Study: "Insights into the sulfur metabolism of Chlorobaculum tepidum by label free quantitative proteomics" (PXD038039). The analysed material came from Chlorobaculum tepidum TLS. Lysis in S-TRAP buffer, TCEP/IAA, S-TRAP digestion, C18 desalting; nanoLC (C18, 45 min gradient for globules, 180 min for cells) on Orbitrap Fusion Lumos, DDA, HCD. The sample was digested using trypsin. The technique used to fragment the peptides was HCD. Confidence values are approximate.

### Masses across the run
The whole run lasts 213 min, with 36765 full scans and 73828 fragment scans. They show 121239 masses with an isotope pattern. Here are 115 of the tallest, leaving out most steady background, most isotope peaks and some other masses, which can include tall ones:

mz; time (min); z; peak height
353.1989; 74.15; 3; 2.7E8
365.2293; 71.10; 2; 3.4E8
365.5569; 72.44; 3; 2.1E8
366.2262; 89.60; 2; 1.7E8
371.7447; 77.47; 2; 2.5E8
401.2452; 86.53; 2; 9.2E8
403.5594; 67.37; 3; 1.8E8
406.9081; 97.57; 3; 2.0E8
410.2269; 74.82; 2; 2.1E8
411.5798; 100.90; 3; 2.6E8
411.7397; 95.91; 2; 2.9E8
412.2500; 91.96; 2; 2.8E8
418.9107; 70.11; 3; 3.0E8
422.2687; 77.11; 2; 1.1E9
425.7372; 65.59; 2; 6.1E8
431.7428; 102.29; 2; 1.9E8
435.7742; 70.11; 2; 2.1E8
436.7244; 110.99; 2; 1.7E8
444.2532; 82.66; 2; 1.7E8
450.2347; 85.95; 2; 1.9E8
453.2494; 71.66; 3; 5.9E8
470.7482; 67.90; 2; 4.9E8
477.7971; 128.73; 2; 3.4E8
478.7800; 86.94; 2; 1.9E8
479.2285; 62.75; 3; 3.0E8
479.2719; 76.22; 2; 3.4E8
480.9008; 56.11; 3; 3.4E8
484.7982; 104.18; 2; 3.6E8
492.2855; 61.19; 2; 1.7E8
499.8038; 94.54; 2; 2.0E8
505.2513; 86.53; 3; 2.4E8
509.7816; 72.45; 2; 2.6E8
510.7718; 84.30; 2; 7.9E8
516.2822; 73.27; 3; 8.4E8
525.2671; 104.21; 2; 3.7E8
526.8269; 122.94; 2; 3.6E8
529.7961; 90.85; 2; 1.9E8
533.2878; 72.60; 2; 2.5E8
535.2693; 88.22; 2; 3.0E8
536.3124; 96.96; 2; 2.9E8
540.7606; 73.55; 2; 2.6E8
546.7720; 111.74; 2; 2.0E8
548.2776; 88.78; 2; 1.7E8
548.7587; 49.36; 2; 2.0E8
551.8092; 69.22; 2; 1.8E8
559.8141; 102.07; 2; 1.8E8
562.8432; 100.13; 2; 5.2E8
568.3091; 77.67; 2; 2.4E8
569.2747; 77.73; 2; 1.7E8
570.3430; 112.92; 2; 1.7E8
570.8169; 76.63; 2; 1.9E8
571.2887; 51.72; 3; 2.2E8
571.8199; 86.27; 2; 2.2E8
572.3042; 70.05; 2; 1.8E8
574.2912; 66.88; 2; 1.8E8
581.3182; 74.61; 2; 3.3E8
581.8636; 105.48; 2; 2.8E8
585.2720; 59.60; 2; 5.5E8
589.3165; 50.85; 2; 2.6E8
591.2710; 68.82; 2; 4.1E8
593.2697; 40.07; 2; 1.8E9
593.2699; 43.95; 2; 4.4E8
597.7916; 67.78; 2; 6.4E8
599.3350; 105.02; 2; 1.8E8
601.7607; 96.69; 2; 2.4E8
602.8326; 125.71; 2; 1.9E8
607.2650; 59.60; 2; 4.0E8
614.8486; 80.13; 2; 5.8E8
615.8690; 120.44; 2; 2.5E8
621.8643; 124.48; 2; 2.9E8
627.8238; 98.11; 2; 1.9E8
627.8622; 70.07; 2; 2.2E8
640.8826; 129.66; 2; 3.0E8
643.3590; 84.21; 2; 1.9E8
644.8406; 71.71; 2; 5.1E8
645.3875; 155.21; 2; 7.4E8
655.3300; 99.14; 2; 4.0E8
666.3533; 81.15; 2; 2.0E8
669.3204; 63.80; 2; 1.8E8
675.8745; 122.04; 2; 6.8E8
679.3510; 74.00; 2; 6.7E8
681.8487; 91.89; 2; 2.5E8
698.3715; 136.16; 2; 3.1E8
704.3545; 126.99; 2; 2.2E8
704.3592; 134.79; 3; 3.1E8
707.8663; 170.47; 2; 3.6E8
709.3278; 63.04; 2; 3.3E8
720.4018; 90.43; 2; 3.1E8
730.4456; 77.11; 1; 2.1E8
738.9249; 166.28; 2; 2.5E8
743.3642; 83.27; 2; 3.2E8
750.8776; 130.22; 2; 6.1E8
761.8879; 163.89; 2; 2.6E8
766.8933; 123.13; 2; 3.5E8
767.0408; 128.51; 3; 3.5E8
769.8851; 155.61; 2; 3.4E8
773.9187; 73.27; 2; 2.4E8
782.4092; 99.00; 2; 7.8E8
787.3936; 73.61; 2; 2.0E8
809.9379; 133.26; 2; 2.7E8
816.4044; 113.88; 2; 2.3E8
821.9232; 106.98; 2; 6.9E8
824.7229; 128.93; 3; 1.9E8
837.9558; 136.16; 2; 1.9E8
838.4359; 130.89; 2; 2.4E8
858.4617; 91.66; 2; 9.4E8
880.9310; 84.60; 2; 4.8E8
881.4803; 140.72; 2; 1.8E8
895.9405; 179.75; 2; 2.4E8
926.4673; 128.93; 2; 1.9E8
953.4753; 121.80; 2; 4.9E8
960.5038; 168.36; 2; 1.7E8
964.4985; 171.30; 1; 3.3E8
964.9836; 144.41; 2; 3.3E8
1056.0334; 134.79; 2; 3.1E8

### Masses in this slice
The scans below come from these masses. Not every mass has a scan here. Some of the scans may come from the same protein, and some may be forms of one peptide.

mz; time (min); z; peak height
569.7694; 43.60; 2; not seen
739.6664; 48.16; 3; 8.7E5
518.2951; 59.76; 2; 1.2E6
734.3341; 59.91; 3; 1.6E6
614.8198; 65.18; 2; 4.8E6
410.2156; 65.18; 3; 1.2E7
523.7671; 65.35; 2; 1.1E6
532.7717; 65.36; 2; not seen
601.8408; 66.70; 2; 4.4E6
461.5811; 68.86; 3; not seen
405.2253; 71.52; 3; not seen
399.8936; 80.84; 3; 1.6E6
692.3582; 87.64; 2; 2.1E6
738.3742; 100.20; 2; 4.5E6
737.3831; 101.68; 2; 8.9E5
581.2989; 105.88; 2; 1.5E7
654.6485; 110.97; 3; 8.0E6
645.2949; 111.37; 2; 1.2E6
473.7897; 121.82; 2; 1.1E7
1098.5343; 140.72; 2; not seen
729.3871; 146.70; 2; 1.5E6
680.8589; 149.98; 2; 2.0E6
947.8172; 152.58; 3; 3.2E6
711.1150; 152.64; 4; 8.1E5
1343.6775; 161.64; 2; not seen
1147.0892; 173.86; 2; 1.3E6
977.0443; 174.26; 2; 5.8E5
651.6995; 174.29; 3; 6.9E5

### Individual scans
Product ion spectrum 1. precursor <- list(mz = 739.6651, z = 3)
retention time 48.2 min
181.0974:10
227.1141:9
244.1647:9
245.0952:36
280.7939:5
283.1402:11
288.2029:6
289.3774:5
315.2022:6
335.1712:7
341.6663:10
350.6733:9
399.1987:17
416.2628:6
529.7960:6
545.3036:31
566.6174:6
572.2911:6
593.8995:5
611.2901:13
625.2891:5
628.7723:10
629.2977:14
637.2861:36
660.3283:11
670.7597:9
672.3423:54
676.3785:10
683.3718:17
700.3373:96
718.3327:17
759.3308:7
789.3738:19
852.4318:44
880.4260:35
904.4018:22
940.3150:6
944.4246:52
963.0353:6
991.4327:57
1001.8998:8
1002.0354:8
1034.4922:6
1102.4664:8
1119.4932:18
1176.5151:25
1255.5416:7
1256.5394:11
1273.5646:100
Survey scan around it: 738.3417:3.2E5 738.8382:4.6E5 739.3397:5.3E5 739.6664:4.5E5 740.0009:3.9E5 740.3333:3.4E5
Fragment annotation: {"227.11": "b2-17", "245.10": "internal PM(ox)", "283.14": "internal PGQ", "288.20": "y2", "341.67": "b8-18^2+", "350.67": "b8^2+", "399.20": "b9^2+", "416.26": "y3", "545.30": "y4", "611.29": "b7-18", "628.77": "y11-17^2+", "629.30": "b7", "637.29": "y11^2+", "660.33": "y5", "672.34": "a8", "700.34": "b8", "718.33": "precursor-64^3+", "759.33": "y13^2+", "789.37": "y6", "880.43": "b10-64", "904.40": "y7", "944.42": "b10", "991.43": "y8", "1102.47": "y9-17", "1119.49": "y9", "1176.52": "y10", "1256.54": "y11-17", "1273.56": "y11"}
Candidate peptides:
1. SRPSGGSAPM(ox)PGQSDEDEQIR, 99%

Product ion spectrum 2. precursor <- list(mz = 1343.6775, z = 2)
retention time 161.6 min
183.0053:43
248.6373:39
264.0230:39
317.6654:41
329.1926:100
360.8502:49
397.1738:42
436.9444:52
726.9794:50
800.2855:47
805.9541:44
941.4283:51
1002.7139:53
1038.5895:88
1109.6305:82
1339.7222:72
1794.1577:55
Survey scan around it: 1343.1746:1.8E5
Fragment annotation: {"329.19": "y3", "1038.59": "y10", "1109.63": "y11", "1339.72": "y13"}
Candidate peptides:
1. VADAESLFAQNAETEAPALDLSLPGR at M+1, 60%
2. other, 40%

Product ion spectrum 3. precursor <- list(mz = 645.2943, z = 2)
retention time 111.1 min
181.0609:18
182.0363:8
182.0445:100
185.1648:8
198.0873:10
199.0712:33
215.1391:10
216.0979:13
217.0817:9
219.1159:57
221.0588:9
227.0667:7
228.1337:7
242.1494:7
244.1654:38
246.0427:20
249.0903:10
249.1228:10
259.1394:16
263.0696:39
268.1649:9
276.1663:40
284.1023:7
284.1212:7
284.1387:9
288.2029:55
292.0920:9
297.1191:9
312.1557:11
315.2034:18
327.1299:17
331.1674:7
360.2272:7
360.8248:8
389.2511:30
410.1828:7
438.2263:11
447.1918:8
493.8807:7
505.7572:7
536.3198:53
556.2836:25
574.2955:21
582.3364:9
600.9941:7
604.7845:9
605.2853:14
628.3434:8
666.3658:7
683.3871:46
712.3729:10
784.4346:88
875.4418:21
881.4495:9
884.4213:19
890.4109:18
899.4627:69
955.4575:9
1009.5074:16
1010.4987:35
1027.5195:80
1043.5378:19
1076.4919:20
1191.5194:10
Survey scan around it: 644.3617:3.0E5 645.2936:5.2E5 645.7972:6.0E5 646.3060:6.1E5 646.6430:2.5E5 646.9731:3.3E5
Fragment annotation: {"199.07": "b2-64", "215.14": "internal IT", "217.08": "internal DT", "249.12": "internal TF", "259.14": "y2-17", "263.07": "b2", "276.17": "y2", "327.13": "b3-64", "389.25": "y3", "536.32": "y4", "666.37": "y5-17", "683.39": "y5", "784.43": "y6", "881.45": "y7-18", "899.46": "y7", "1009.51": "y8-18", "1010.50": "y8-17", "1027.52": "y8"}
Candidate peptides:
1. DM(ox)QDTFFITR, 99%

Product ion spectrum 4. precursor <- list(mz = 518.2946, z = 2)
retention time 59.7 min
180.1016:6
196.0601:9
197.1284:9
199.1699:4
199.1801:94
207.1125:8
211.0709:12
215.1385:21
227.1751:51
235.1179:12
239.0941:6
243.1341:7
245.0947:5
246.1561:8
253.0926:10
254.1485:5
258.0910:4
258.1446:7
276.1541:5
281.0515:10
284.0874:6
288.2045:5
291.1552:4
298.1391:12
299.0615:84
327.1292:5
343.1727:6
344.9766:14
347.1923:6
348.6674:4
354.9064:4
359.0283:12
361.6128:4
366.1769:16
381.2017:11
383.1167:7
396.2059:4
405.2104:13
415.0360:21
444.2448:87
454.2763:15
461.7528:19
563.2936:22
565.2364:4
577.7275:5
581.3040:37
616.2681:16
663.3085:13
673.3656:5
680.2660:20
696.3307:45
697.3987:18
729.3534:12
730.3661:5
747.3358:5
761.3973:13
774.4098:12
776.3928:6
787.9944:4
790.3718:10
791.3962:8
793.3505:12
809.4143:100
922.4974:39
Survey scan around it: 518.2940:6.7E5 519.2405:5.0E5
Fragment annotation: {"199.18": "a2", "227.18": "b2", "235.12": "internal HP", "253.09": "internal DH", "258.14": "y2-18", "276.15": "y2", "291.16": "y5^2+", "298.14": "internal PAE", "347.19": "y3", "348.67": "y6^2+", "366.18": "internal IDH", "396.21": "y7-18^2+", "405.21": "y7^2+", "444.24": "y4", "461.75": "y8^2+", "563.29": "y5-18", "581.30": "y5", "696.33": "y6", "791.40": "y7-18", "809.41": "y7", "922.50": "y8"}
Candidate peptides:
1. ILIDHPAEK, 99%

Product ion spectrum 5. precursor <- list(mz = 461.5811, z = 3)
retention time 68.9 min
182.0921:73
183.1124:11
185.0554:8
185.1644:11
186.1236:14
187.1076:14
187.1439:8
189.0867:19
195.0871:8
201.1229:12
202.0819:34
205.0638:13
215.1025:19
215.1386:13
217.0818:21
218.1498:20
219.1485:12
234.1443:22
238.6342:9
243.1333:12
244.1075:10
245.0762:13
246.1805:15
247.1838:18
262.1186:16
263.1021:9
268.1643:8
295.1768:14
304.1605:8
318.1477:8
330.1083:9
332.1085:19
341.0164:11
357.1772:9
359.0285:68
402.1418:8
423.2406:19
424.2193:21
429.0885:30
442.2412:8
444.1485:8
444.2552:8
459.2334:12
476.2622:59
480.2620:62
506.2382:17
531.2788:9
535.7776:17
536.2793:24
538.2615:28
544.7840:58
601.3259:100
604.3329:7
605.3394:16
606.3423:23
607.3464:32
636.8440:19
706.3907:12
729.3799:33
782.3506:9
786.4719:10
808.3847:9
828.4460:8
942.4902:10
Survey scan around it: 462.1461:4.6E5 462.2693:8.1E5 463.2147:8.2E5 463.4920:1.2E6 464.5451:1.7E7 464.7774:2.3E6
Fragment annotation: no ion series assigned
Candidate peptides: none found

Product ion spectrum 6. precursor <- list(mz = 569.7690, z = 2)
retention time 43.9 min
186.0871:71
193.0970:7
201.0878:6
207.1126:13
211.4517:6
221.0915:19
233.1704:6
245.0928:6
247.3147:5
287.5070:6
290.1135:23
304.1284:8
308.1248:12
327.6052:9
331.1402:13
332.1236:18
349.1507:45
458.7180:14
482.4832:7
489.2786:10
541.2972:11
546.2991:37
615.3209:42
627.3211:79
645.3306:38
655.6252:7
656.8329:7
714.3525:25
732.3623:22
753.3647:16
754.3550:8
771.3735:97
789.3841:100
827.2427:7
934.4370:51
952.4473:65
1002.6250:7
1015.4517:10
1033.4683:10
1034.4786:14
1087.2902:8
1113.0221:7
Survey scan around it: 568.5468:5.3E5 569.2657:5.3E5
Fragment annotation: no ion series assigned
Candidate peptides: none found

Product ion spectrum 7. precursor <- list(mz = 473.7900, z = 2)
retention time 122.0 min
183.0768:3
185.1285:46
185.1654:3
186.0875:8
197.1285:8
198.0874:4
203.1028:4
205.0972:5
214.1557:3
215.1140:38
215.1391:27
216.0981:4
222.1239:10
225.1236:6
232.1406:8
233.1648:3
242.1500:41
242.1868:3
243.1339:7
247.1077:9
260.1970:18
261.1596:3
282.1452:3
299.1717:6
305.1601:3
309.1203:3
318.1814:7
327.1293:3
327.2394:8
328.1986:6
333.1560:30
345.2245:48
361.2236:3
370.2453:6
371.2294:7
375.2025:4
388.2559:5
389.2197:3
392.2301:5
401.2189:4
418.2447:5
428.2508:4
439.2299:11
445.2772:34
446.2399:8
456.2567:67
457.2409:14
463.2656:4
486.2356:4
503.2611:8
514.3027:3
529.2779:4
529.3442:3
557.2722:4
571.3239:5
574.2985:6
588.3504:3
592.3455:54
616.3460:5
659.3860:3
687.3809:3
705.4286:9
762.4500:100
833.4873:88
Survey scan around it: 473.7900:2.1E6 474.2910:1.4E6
Fragment annotation: {"185.13": "b2", "186.09": "internal GQ", "205.10": "internal FG", "214.16": "a3", "233.16": "internal LF-28", "242.15": "b3", "242.19": "y2-18", "260.20": "y2", "261.16": "internal LF", "299.17": "internal GQL", "318.18": "internal GLF", "333.16": "internal FGQ", "370.25": "y3-18", "371.23": "y3-17", "375.20": "internal GLFG", "388.26": "y3", "389.22": "internal AGLF", "428.25": "y4-17", "445.28": "y4", "446.24": "internal LFGQ", "592.35": "y5", "659.39": "a7", "687.38": "b7", "705.43": "y6", "762.45": "y7", "833.49": "y8"}
Candidate peptides:
1. IAGLFGQLK, 99%

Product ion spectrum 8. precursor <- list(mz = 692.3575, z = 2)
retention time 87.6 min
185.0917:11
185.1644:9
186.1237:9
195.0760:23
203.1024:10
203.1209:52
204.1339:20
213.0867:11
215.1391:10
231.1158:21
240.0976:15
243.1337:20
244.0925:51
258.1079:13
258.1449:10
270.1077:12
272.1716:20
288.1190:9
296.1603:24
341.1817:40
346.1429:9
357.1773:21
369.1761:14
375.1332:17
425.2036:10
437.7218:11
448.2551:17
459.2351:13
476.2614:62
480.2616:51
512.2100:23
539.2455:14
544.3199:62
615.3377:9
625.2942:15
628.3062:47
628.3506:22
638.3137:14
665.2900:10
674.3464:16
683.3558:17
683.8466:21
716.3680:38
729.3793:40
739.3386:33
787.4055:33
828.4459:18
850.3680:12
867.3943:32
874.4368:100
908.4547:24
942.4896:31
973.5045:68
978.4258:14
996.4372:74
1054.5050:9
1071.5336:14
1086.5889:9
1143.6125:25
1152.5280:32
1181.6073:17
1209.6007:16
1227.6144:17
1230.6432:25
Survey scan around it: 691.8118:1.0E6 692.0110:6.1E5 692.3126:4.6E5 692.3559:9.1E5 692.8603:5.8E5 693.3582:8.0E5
Fragment annotation: {"296.16": "b3", "357.18": "internal LEN", "425.20": "b4", "459.24": "y4-17", "476.26": "y4", "480.26": "y8^2+", "539.25": "b5", "615.34": "y5-17", "638.31": "b6", "683.36": "precursor-18^2+", "683.85": "precursor-17^2+", "729.38": "y6-17", "828.45": "y7-17", "908.45": "b8", "942.49": "y8-17", "1071.53": "y9-17", "1181.61": "a11", "1209.60": "b11"}
Candidate peptides:
1. (pyro)-QALENVNRPGFR, 99%

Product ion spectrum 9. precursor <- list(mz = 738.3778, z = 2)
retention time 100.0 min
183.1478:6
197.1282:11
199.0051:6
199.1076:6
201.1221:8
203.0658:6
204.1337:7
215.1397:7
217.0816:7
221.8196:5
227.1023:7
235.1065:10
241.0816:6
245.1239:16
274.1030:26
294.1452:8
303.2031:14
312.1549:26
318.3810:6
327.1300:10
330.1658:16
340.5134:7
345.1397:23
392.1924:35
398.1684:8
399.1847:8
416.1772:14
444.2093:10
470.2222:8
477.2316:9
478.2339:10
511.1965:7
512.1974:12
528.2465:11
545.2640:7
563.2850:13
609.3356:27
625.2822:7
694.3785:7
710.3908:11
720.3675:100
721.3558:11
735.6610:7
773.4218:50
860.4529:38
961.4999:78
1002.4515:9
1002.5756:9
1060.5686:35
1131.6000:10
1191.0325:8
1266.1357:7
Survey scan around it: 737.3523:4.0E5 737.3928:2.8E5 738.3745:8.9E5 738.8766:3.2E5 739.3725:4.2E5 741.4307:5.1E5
Fragment annotation: {"274.10": "internal ASD", "303.20": "y3", "327.13": "b4-18", "345.14": "b4", "398.17": "b5-18", "416.18": "b5", "528.25": "internal PLMEG", "563.29": "y5", "773.42": "y7", "860.45": "y8", "961.50": "y9", "1060.57": "y10", "1131.60": "y11"}
Candidate peptides:
1. AASDAVTSPLMEGVK, 99%

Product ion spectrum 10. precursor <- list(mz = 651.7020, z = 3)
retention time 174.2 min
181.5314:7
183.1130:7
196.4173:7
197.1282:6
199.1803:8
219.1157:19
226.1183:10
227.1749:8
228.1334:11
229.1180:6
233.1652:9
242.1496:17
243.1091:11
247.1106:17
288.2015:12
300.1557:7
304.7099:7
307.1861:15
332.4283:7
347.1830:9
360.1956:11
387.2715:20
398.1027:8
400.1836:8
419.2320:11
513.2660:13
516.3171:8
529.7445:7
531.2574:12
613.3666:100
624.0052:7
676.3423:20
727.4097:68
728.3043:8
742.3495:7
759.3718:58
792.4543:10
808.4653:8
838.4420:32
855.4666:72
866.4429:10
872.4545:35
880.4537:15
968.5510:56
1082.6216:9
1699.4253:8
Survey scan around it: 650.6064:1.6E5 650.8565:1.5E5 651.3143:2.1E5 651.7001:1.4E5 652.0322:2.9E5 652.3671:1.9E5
Fragment annotation: {"183.11": "b2-64", "199.18": "internal IL-28", "219.12": "a2", "227.17": "internal IL", "228.13": "internal IN", "229.12": "internal LD", "242.15": "internal LQ", "243.11": "internal QN", "247.11": "b2", "288.20": "y2", "307.19": "y5^2+", "360.20": "b3", "387.27": "y3", "400.18": "internal NGLD", "419.23": "y7-18^2+", "516.32": "y4", "531.26": "b5", "613.37": "y5", "727.41": "y6", "742.35": "b7-17", "759.37": "b7", "838.44": "y7-17", "855.47": "y7", "872.45": "b8", "968.55": "y8"}
Candidate peptides:
1. M(ox)VINGLDILLQNPEVLR, 99%

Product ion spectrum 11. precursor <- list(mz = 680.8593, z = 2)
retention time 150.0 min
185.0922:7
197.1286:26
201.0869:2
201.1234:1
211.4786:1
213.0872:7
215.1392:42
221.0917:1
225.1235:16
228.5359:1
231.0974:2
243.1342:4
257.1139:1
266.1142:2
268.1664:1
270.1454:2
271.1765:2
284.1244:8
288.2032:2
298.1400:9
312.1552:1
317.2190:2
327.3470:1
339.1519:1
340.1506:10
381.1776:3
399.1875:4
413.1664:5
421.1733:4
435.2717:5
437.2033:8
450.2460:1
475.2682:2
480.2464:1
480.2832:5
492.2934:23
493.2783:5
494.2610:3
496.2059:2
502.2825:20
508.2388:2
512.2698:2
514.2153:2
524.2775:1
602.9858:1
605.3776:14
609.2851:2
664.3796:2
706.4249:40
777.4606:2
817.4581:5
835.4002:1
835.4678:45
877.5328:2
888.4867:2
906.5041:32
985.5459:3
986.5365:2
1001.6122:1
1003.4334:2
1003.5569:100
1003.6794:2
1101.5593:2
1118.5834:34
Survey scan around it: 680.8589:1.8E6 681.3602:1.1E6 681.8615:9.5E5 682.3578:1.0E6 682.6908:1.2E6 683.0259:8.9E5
Fragment annotation: {"185.09": "internal DP-28", "201.09": "internal AE", "213.09": "internal DP", "215.14": "a2", "225.12": "b2-18", "231.10": "internal ET", "243.13": "b2", "271.18": "y2-17", "284.12": "internal DPA", "288.20": "y2", "298.14": "internal PAE", "340.15": "b3-18", "399.19": "internal PAET", "413.17": "internal DPAE", "435.27": "y3", "437.20": "b4-18", "475.27": "y4-17", "492.29": "y4", "493.28": "y9-18^2+", "502.28": "y9^2+", "508.24": "b5-18", "512.27": "internal PAETL", "605.38": "y5", "706.42": "y6", "817.46": "y7-18", "835.47": "y7", "888.49": "y8-18", "906.50": "y8", "985.55": "y9-18", "986.54": "y9-17", "1003.56": "y9", "1101.56": "y10-17", "1118.58": "y10"}
Candidate peptides:
1. EIDPAETLGFLR, 99%

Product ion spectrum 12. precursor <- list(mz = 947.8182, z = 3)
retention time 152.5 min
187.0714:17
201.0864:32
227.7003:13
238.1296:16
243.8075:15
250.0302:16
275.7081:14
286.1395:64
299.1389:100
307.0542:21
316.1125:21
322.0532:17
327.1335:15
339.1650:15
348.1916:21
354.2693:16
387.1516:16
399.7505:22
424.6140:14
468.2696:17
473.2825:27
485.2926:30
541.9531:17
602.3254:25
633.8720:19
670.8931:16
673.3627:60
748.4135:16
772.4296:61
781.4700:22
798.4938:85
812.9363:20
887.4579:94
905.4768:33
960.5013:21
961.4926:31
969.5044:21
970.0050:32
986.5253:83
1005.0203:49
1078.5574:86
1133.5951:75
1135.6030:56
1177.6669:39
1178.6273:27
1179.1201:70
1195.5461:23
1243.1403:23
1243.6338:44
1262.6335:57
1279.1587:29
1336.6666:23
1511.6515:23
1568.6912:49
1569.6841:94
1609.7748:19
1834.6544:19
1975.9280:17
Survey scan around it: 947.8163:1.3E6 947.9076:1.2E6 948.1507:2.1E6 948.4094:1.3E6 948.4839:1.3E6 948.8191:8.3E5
Fragment annotation: {"286.14": "b3", "316.11": "internal DAE", "339.17": "b4-18", "348.19": "internal SLF", "387.15": "internal ADAE", "399.75": "y7^2+", "468.27": "y4-17", "485.29": "y4", "748.41": "y14^2+", "781.47": "y7-17", "798.49": "y7", "812.94": "y15^2+", "905.48": "y17^2+", "960.50": "y18-18^2+", "969.50": "y18^2+", "970.01": "y18^2+ isotope", "1005.02": "y19^2+", "1078.56": "y20^2+", "1177.67": "y11-17", "1243.14": "y23^2+", "1243.63": "y23^2+ isotope"}
Candidate peptides:
1. VADAESLFAQNAETEAPALDLSLPGRR, 90%

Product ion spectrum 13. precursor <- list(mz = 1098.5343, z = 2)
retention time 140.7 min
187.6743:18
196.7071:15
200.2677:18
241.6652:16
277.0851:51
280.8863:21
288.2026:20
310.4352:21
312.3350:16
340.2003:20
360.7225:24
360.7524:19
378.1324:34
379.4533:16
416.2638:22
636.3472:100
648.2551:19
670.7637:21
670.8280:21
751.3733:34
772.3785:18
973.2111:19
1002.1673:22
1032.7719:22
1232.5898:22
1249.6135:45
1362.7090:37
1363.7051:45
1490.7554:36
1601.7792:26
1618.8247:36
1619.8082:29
Fragment annotation: {"277.09": "b2", "288.20": "y2", "378.13": "b3", "416.26": "y3", "636.35": "y5", "751.37": "y6", "1232.59": "y10-17", "1249.61": "y10", "1362.71": "y11", "1363.71": "y11 isotope", "1490.76": "y12", "1601.78": "y13-17", "1618.82": "y13"}
Candidate peptides:
1. M(ox)ETSIQQLQQEIDGYQIR, 99%

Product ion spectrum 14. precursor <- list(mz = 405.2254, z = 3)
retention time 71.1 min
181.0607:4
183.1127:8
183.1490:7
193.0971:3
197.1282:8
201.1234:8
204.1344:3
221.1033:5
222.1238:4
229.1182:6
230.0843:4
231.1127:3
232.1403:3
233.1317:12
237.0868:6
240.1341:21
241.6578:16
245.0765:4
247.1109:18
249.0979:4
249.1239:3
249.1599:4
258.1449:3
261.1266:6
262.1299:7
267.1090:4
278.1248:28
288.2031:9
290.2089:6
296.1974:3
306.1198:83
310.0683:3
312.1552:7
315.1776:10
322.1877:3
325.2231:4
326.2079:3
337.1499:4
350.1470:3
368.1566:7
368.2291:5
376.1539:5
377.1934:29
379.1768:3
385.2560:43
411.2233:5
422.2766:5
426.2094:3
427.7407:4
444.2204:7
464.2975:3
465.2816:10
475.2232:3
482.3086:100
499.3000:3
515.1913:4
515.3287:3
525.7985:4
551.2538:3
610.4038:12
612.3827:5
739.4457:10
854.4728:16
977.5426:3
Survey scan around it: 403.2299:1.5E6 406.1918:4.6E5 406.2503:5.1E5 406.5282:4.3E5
Fragment annotation: {"183.11": "b2-64", "241.66": "y4^2+", "247.11": "b2", "288.20": "y2", "296.20": "b3-64", "368.23": "y3-17", "376.15": "internal M(ox)LD", "385.26": "y3", "411.22": "b4-64", "427.74": "y7^2+", "464.30": "y4-18", "465.28": "y4-17", "475.22": "b4", "482.31": "y4", "610.40": "y5", "739.45": "y6", "854.47": "y7"}
Candidate peptides:
1. VM(ox)LDEKPPIR, 99%

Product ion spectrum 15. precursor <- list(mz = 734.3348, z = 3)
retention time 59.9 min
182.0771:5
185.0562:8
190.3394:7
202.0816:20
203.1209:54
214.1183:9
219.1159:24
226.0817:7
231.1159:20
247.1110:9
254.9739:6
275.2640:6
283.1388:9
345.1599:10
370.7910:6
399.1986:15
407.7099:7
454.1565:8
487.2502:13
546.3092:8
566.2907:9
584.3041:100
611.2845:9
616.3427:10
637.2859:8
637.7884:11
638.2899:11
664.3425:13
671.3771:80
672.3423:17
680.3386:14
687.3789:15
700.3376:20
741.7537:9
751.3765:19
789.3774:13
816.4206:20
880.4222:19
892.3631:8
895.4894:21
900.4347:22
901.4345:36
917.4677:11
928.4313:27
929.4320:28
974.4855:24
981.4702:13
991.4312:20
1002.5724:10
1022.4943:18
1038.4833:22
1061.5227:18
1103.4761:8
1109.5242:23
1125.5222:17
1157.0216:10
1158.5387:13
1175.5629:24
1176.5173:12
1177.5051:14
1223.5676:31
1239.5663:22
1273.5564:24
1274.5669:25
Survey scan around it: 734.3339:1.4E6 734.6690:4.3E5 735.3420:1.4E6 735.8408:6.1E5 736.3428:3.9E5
Compared with scan 1, the neutral mass is about 15.99 Da lighter. Shared peaks include that scan's b8, b9^2+, y6, y8, y10, y11 and y11^2+. Shifted by that mass: that scan's b10 to 928.43.
Fragment annotation: {"399.20": "b9^2+", "611.28": "b7-18", "637.29": "y11^2+", "637.79": "y11^2+ isotope", "638.29": "y11^2+ 2nd isotope", "672.34": "a8", "700.34": "b8", "789.38": "y6", "900.43": "a10", "928.43": "b10", "929.43": "b10 isotope", "991.43": "y8", "1176.52": "y10", "1273.56": "y11", "1274.57": "y11 isotope"}
Candidate peptides:
1. SRPSGGSAPMPGQSDEDEQIR, 90%

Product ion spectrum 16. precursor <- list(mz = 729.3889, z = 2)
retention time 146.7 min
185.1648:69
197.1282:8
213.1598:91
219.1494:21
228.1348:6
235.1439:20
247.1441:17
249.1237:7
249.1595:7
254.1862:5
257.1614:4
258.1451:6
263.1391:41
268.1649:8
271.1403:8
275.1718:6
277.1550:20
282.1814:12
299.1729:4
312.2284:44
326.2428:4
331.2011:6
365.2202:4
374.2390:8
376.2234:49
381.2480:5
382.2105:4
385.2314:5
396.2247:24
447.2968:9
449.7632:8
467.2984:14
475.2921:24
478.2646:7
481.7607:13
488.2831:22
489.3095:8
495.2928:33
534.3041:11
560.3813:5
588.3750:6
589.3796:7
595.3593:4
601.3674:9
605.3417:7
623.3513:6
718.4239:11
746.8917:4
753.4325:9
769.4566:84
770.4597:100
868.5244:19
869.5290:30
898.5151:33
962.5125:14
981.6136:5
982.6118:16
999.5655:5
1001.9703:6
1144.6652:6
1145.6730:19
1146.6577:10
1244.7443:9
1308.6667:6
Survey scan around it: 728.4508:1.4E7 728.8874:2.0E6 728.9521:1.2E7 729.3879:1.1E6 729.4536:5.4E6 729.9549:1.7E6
Fragment annotation: {"219.15": "a2", "247.14": "b2", "257.16": "y2-17", "449.76": "y8-64^2+", "481.76": "y8^2+", "534.30": "y4", "605.34": "y5", "718.42": "y6", "898.52": "y8-64", "962.51": "y8", "999.57": "y9-64"}
Candidate peptides:
1. FVFTPM(ox)IAPYVR at M+1, 75%
2. other, 25%
Probable co-eluting peptide: VIVYLVPAINVQK [z=2] - b2 213.16, y2 275.17, b3 312.23, y3 374.24, b4 475.29, y4 488.28, b5 588.38, y5 601.37, y7 769.46, y8 868.52, y9 981.61

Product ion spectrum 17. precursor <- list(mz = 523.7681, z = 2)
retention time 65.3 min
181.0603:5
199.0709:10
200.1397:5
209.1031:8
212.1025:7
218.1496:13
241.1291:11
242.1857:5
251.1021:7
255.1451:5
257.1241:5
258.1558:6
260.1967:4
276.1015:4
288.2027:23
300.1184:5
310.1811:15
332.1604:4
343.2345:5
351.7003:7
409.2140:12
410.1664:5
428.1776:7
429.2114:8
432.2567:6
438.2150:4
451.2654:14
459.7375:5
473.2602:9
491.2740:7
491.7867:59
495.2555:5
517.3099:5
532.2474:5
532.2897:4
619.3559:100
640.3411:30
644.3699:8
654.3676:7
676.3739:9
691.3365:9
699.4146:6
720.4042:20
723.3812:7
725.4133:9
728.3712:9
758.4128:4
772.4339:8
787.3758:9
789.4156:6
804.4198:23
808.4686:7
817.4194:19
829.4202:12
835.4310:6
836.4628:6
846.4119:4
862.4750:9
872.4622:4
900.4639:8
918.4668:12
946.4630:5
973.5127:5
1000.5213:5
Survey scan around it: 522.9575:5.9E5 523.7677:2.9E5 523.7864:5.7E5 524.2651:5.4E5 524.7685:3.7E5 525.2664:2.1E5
Fragment annotation: {"212.10": "b3-18", "288.20": "y2", "300.12": "internal TD(-h2o)T", "310.18": "y5^2+", "332.16": "internal PAY", "351.70": "y6-18^2+", "409.21": "y7^2+", "410.17": "b5-18", "428.18": "b5", "451.27": "y3", "459.74": "y8^2+", "495.26": "y9^2+", "619.36": "y5", "720.40": "y6", "817.42": "y7", "900.46": "y8-18", "918.47": "y8"}
Candidate peptides:
1. GATD(-h2o)TPAYLR, 55%
2. GAT(-h2o)DTPAYLR, 30%

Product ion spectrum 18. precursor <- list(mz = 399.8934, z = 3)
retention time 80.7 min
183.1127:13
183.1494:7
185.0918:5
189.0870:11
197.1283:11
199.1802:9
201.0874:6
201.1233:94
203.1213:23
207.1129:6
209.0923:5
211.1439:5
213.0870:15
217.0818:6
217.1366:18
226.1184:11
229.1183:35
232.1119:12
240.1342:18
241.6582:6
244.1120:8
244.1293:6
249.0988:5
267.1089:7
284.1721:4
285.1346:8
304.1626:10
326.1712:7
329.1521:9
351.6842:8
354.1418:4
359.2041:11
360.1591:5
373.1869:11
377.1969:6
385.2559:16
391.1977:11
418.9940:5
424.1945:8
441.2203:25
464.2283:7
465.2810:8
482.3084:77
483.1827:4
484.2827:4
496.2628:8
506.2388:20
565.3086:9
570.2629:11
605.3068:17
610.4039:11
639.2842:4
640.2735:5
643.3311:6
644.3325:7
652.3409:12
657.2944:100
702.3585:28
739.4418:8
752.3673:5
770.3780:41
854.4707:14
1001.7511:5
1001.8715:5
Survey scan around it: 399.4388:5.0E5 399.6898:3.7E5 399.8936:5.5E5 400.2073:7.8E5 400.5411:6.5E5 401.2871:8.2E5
Compared with scan 14, the neutral mass is about 16.00 Da lighter. The peaks in common include that scan's y3, y4, y4^2+, y5, y6 and y7.
Fragment annotation: {"203.12": "a2", "241.66": "y4^2+", "360.16": "internal MLD", "385.26": "y3", "441.22": "b4-18", "465.28": "y4-17", "482.31": "y4", "484.28": "y8^2+", "570.26": "b5-18", "610.40": "y5", "739.44": "y6", "854.47": "y7"}
Candidate peptides:
1. VMLDEKPPIR, 99%

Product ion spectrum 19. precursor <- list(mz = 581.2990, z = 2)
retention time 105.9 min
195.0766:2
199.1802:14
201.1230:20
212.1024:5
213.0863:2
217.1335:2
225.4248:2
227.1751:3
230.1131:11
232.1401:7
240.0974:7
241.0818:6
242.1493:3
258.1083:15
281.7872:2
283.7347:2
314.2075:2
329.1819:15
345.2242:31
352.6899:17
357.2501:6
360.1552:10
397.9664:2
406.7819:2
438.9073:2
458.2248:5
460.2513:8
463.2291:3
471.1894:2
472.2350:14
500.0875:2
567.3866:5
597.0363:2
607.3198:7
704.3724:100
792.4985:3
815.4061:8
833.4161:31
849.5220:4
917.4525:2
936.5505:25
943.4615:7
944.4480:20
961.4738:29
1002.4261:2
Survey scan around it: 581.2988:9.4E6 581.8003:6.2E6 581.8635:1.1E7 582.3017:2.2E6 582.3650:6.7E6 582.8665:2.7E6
Fragment annotation: {"201.12": "b2", "230.11": "internal QE-28", "232.14": "y2", "240.10": "internal QE-18", "242.15": "internal IQ", "258.11": "internal QE", "329.18": "b3", "345.22": "y3", "352.69": "y6^2+", "360.16": "internal PFD", "458.22": "b4", "460.25": "y4", "472.24": "y8-18^2+", "607.32": "y5", "704.37": "y6", "815.41": "y7-18", "833.42": "y7", "943.46": "y8-18", "944.45": "y8-17", "961.47": "y8"}
Candidate peptides:
1. SIQEPFDIGR, 99%
Probable co-eluting peptide: IISGPQPLPLK [z=2] - b2 227.18, b3 314.21, y3 357.25, y5 567.39, y7 792.50, y8 849.52, y9 936.55

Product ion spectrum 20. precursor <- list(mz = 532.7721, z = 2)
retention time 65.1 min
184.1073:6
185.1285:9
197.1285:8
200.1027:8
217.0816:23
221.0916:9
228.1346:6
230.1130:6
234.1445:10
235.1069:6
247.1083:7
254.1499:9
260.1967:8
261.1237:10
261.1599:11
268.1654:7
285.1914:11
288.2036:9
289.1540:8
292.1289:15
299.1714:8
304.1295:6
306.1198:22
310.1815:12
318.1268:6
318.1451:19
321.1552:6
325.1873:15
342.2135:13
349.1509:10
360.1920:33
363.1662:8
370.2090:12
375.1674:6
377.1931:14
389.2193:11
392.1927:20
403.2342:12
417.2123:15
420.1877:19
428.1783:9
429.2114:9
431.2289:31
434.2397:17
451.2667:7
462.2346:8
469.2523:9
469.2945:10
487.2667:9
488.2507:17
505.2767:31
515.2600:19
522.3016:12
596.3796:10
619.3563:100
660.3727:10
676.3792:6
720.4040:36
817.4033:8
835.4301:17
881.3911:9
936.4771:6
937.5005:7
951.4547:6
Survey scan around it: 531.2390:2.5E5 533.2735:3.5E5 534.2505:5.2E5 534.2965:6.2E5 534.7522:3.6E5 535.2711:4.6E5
Fragment annotation: {"230.11": "b3", "288.20": "y2", "310.18": "y5^2+", "318.13": "internal TDT", "428.18": "b5-18", "434.24": "y3-17", "451.27": "y3", "505.28": "y4-17", "522.30": "y4", "619.36": "y5", "720.40": "y6", "835.43": "y7", "936.48": "y8"}
Candidate peptides:
1. GATDTPAYLR, 99%

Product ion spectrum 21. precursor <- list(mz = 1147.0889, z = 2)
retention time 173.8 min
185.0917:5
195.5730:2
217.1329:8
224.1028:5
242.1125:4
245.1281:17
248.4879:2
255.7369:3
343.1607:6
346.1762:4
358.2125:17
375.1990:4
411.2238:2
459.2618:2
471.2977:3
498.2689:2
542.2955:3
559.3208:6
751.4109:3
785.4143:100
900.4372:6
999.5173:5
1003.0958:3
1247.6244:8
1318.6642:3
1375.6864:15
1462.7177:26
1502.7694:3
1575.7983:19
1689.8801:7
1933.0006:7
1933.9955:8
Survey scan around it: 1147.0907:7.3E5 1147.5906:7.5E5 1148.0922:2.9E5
Fragment annotation: {"217.13": "internal PF-28", "242.11": "b3-18", "245.13": "internal PF", "343.16": "b4-18", "346.18": "internal TPF", "358.21": "internal PFL", "375.20": "y3", "411.22": "internal PEAL", "459.26": "internal TPFL", "471.30": "internal PFLL", "542.30": "y5-17", "559.32": "y5", "785.41": "y7", "900.44": "y8", "999.52": "y9", "1247.62": "y11", "1318.66": "y12", "1375.69": "y13", "1462.72": "y14", "1575.80": "y15", "1933.00": "y18", "1934.00": "y18 isotope"}
Candidate peptides:
1. GTTTPFLLSGATFVDPEALAER, 99%

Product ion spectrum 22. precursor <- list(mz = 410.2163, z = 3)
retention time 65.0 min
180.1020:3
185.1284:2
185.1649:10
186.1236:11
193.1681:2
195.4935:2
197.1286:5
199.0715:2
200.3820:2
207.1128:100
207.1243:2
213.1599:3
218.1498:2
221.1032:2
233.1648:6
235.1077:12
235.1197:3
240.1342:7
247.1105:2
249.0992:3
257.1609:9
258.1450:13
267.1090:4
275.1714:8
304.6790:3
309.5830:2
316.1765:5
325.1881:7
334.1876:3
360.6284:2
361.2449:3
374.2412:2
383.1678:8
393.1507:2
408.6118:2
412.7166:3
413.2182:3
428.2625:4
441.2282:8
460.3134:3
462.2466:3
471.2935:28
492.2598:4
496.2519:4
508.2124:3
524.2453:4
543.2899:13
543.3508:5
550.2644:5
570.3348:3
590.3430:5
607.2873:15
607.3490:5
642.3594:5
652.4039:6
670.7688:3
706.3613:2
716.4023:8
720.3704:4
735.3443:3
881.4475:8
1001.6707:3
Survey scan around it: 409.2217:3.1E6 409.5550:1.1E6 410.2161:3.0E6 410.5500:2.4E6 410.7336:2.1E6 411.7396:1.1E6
Fragment annotation: {"197.13": "internal PV", "207.11": "a2", "207.12": "internal HP-28", "235.11": "b2", "235.12": "internal HP", "249.10": "internal EH-18", "257.16": "y2-18", "258.15": "y2-17", "267.11": "internal EH", "275.17": "y2", "304.68": "y5^2+", "325.19": "internal PVQ", "334.19": "internal HPV", "374.24": "y3", "412.72": "y7^2+", "441.23": "y8^2+", "462.25": "internal HPVQ", "471.29": "y4", "720.37": "y6-17", "881.45": "y8"}
Candidate peptides:
1. SFLGSEHPVQK, 99%

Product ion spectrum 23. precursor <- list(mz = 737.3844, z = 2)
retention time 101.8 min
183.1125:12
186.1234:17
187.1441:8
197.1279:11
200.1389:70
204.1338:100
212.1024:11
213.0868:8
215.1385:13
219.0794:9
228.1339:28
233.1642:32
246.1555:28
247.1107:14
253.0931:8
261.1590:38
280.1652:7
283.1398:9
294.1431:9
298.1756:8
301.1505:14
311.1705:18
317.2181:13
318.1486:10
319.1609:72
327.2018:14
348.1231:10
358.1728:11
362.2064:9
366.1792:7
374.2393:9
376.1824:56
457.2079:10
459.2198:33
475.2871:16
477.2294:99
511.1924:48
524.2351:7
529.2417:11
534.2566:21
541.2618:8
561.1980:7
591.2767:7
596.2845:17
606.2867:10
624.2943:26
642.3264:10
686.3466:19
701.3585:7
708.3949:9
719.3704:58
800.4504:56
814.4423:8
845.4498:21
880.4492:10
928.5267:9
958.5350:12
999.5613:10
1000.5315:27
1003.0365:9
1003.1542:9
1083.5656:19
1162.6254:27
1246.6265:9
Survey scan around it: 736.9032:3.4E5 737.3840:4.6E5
Fragment annotation: {"200.14": "a2", "228.13": "b2", "327.20": "b3", "374.24": "y3", "457.21": "b4-17", "475.29": "y4", "800.45": "y7", "1000.53": "y9", "1083.57": "y10-64", "1246.63": "y11"}
Candidate peptides:
1. NIVM(ox)AEPDITNIK, 99%

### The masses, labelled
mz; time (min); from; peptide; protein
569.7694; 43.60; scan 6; unknown; -
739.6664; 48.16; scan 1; SRPSGGSAPM(ox)PGQSDEDEQIR; ftsZ
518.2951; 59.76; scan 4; ILIDHPAEK; bchG
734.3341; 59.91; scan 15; SRPSGGSAPMPGQSDEDEQIR; ftsZ
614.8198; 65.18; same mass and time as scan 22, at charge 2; SFLGSEHPVQK; pheS
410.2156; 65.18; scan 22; SFLGSEHPVQK; pheS
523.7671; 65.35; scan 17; GATD(-h2o)TPAYLR (site uncertain); ftsZ
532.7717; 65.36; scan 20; GATDTPAYLR; ftsZ
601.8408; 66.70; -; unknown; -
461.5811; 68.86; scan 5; unknown; -
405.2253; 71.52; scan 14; VM(ox)LDEKPPIR; pheS
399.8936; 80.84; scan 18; VMLDEKPPIR; pheS
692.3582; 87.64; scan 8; (pyro)-QALENVNRPGFR; bchG
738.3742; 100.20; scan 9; AASDAVTSPLMEGVK; ftsZ
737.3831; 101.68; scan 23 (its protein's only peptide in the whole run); NIVM(ox)AEPDITNIK; Cation efflux family protein (Q8KB34) (rests on one peptide)
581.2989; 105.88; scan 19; SIQEPFDIGR; ftsZ
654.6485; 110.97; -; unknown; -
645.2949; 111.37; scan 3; DM(ox)QDTFFITR; pheS
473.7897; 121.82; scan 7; IAGLFGQLK; pheS
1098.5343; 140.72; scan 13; M(ox)ETSIQQLQQEIDGYQIR; pheS
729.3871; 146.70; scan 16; FVFTPM(ox)IAPYVR at M+1 (uncertain); argC, if the peptide is right
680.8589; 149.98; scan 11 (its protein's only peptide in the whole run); EIDPAETLGFLR; Uncharacterized protein (Q8KFY0) (rests on one peptide)
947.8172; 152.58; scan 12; VADAESLFAQNAETEAPALDLSLPGRR; pheS
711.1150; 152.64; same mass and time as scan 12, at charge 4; VADAESLFAQNAETEAPALDLSLPGRR; pheS
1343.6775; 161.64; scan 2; VADAESLFAQNAETEAPALDLSLPGR at M+1 (uncertain); pheS, if the peptide is right
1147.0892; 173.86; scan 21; GTTTPFLLSGATFVDPEALAER; DUF1343 domain-containing protein (Q8KAU5)
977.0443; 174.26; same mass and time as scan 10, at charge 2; M(ox)VINGLDILLQNPEVLR; DUF1343 domain-containing protein (Q8KAU5)
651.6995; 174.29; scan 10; M(ox)VINGLDILLQNPEVLR; DUF1343 domain-containing protein (Q8KAU5)

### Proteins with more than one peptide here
- Scans 1, 9, 15, 17, 19 and 20: 4 peptides of Cell division protein FtsZ (ftsZ, Q8KGD8). These scans cover residues 246-260, 379-388, 395-415 and 417-426 of its 434 residues.
- Scans 3, 7, 12, 13, 14, 18 and 22: 6 peptides of Phenylalanine--tRNA ligase alpha subunit (pheS, Q8KAM6). These scans cover residues 1-18, 37-45, 70-107, 149-158 and 178-187 of its 341 residues. Scan 2 may belong here too.
- Scans 4 and 8: 2 peptides of Bacteriochlorophyll synthase, 34 kDa subunit (bchG, H2VFJ6). These scans cover residues 34-45 and 297-305 of its 330 residues.
- Scans 10 and 21: 2 peptides of DUF1343 domain-containing protein (CT2057, Q8KAU5). These scans cover residues 1-17 and 244-265 of its 388 residues.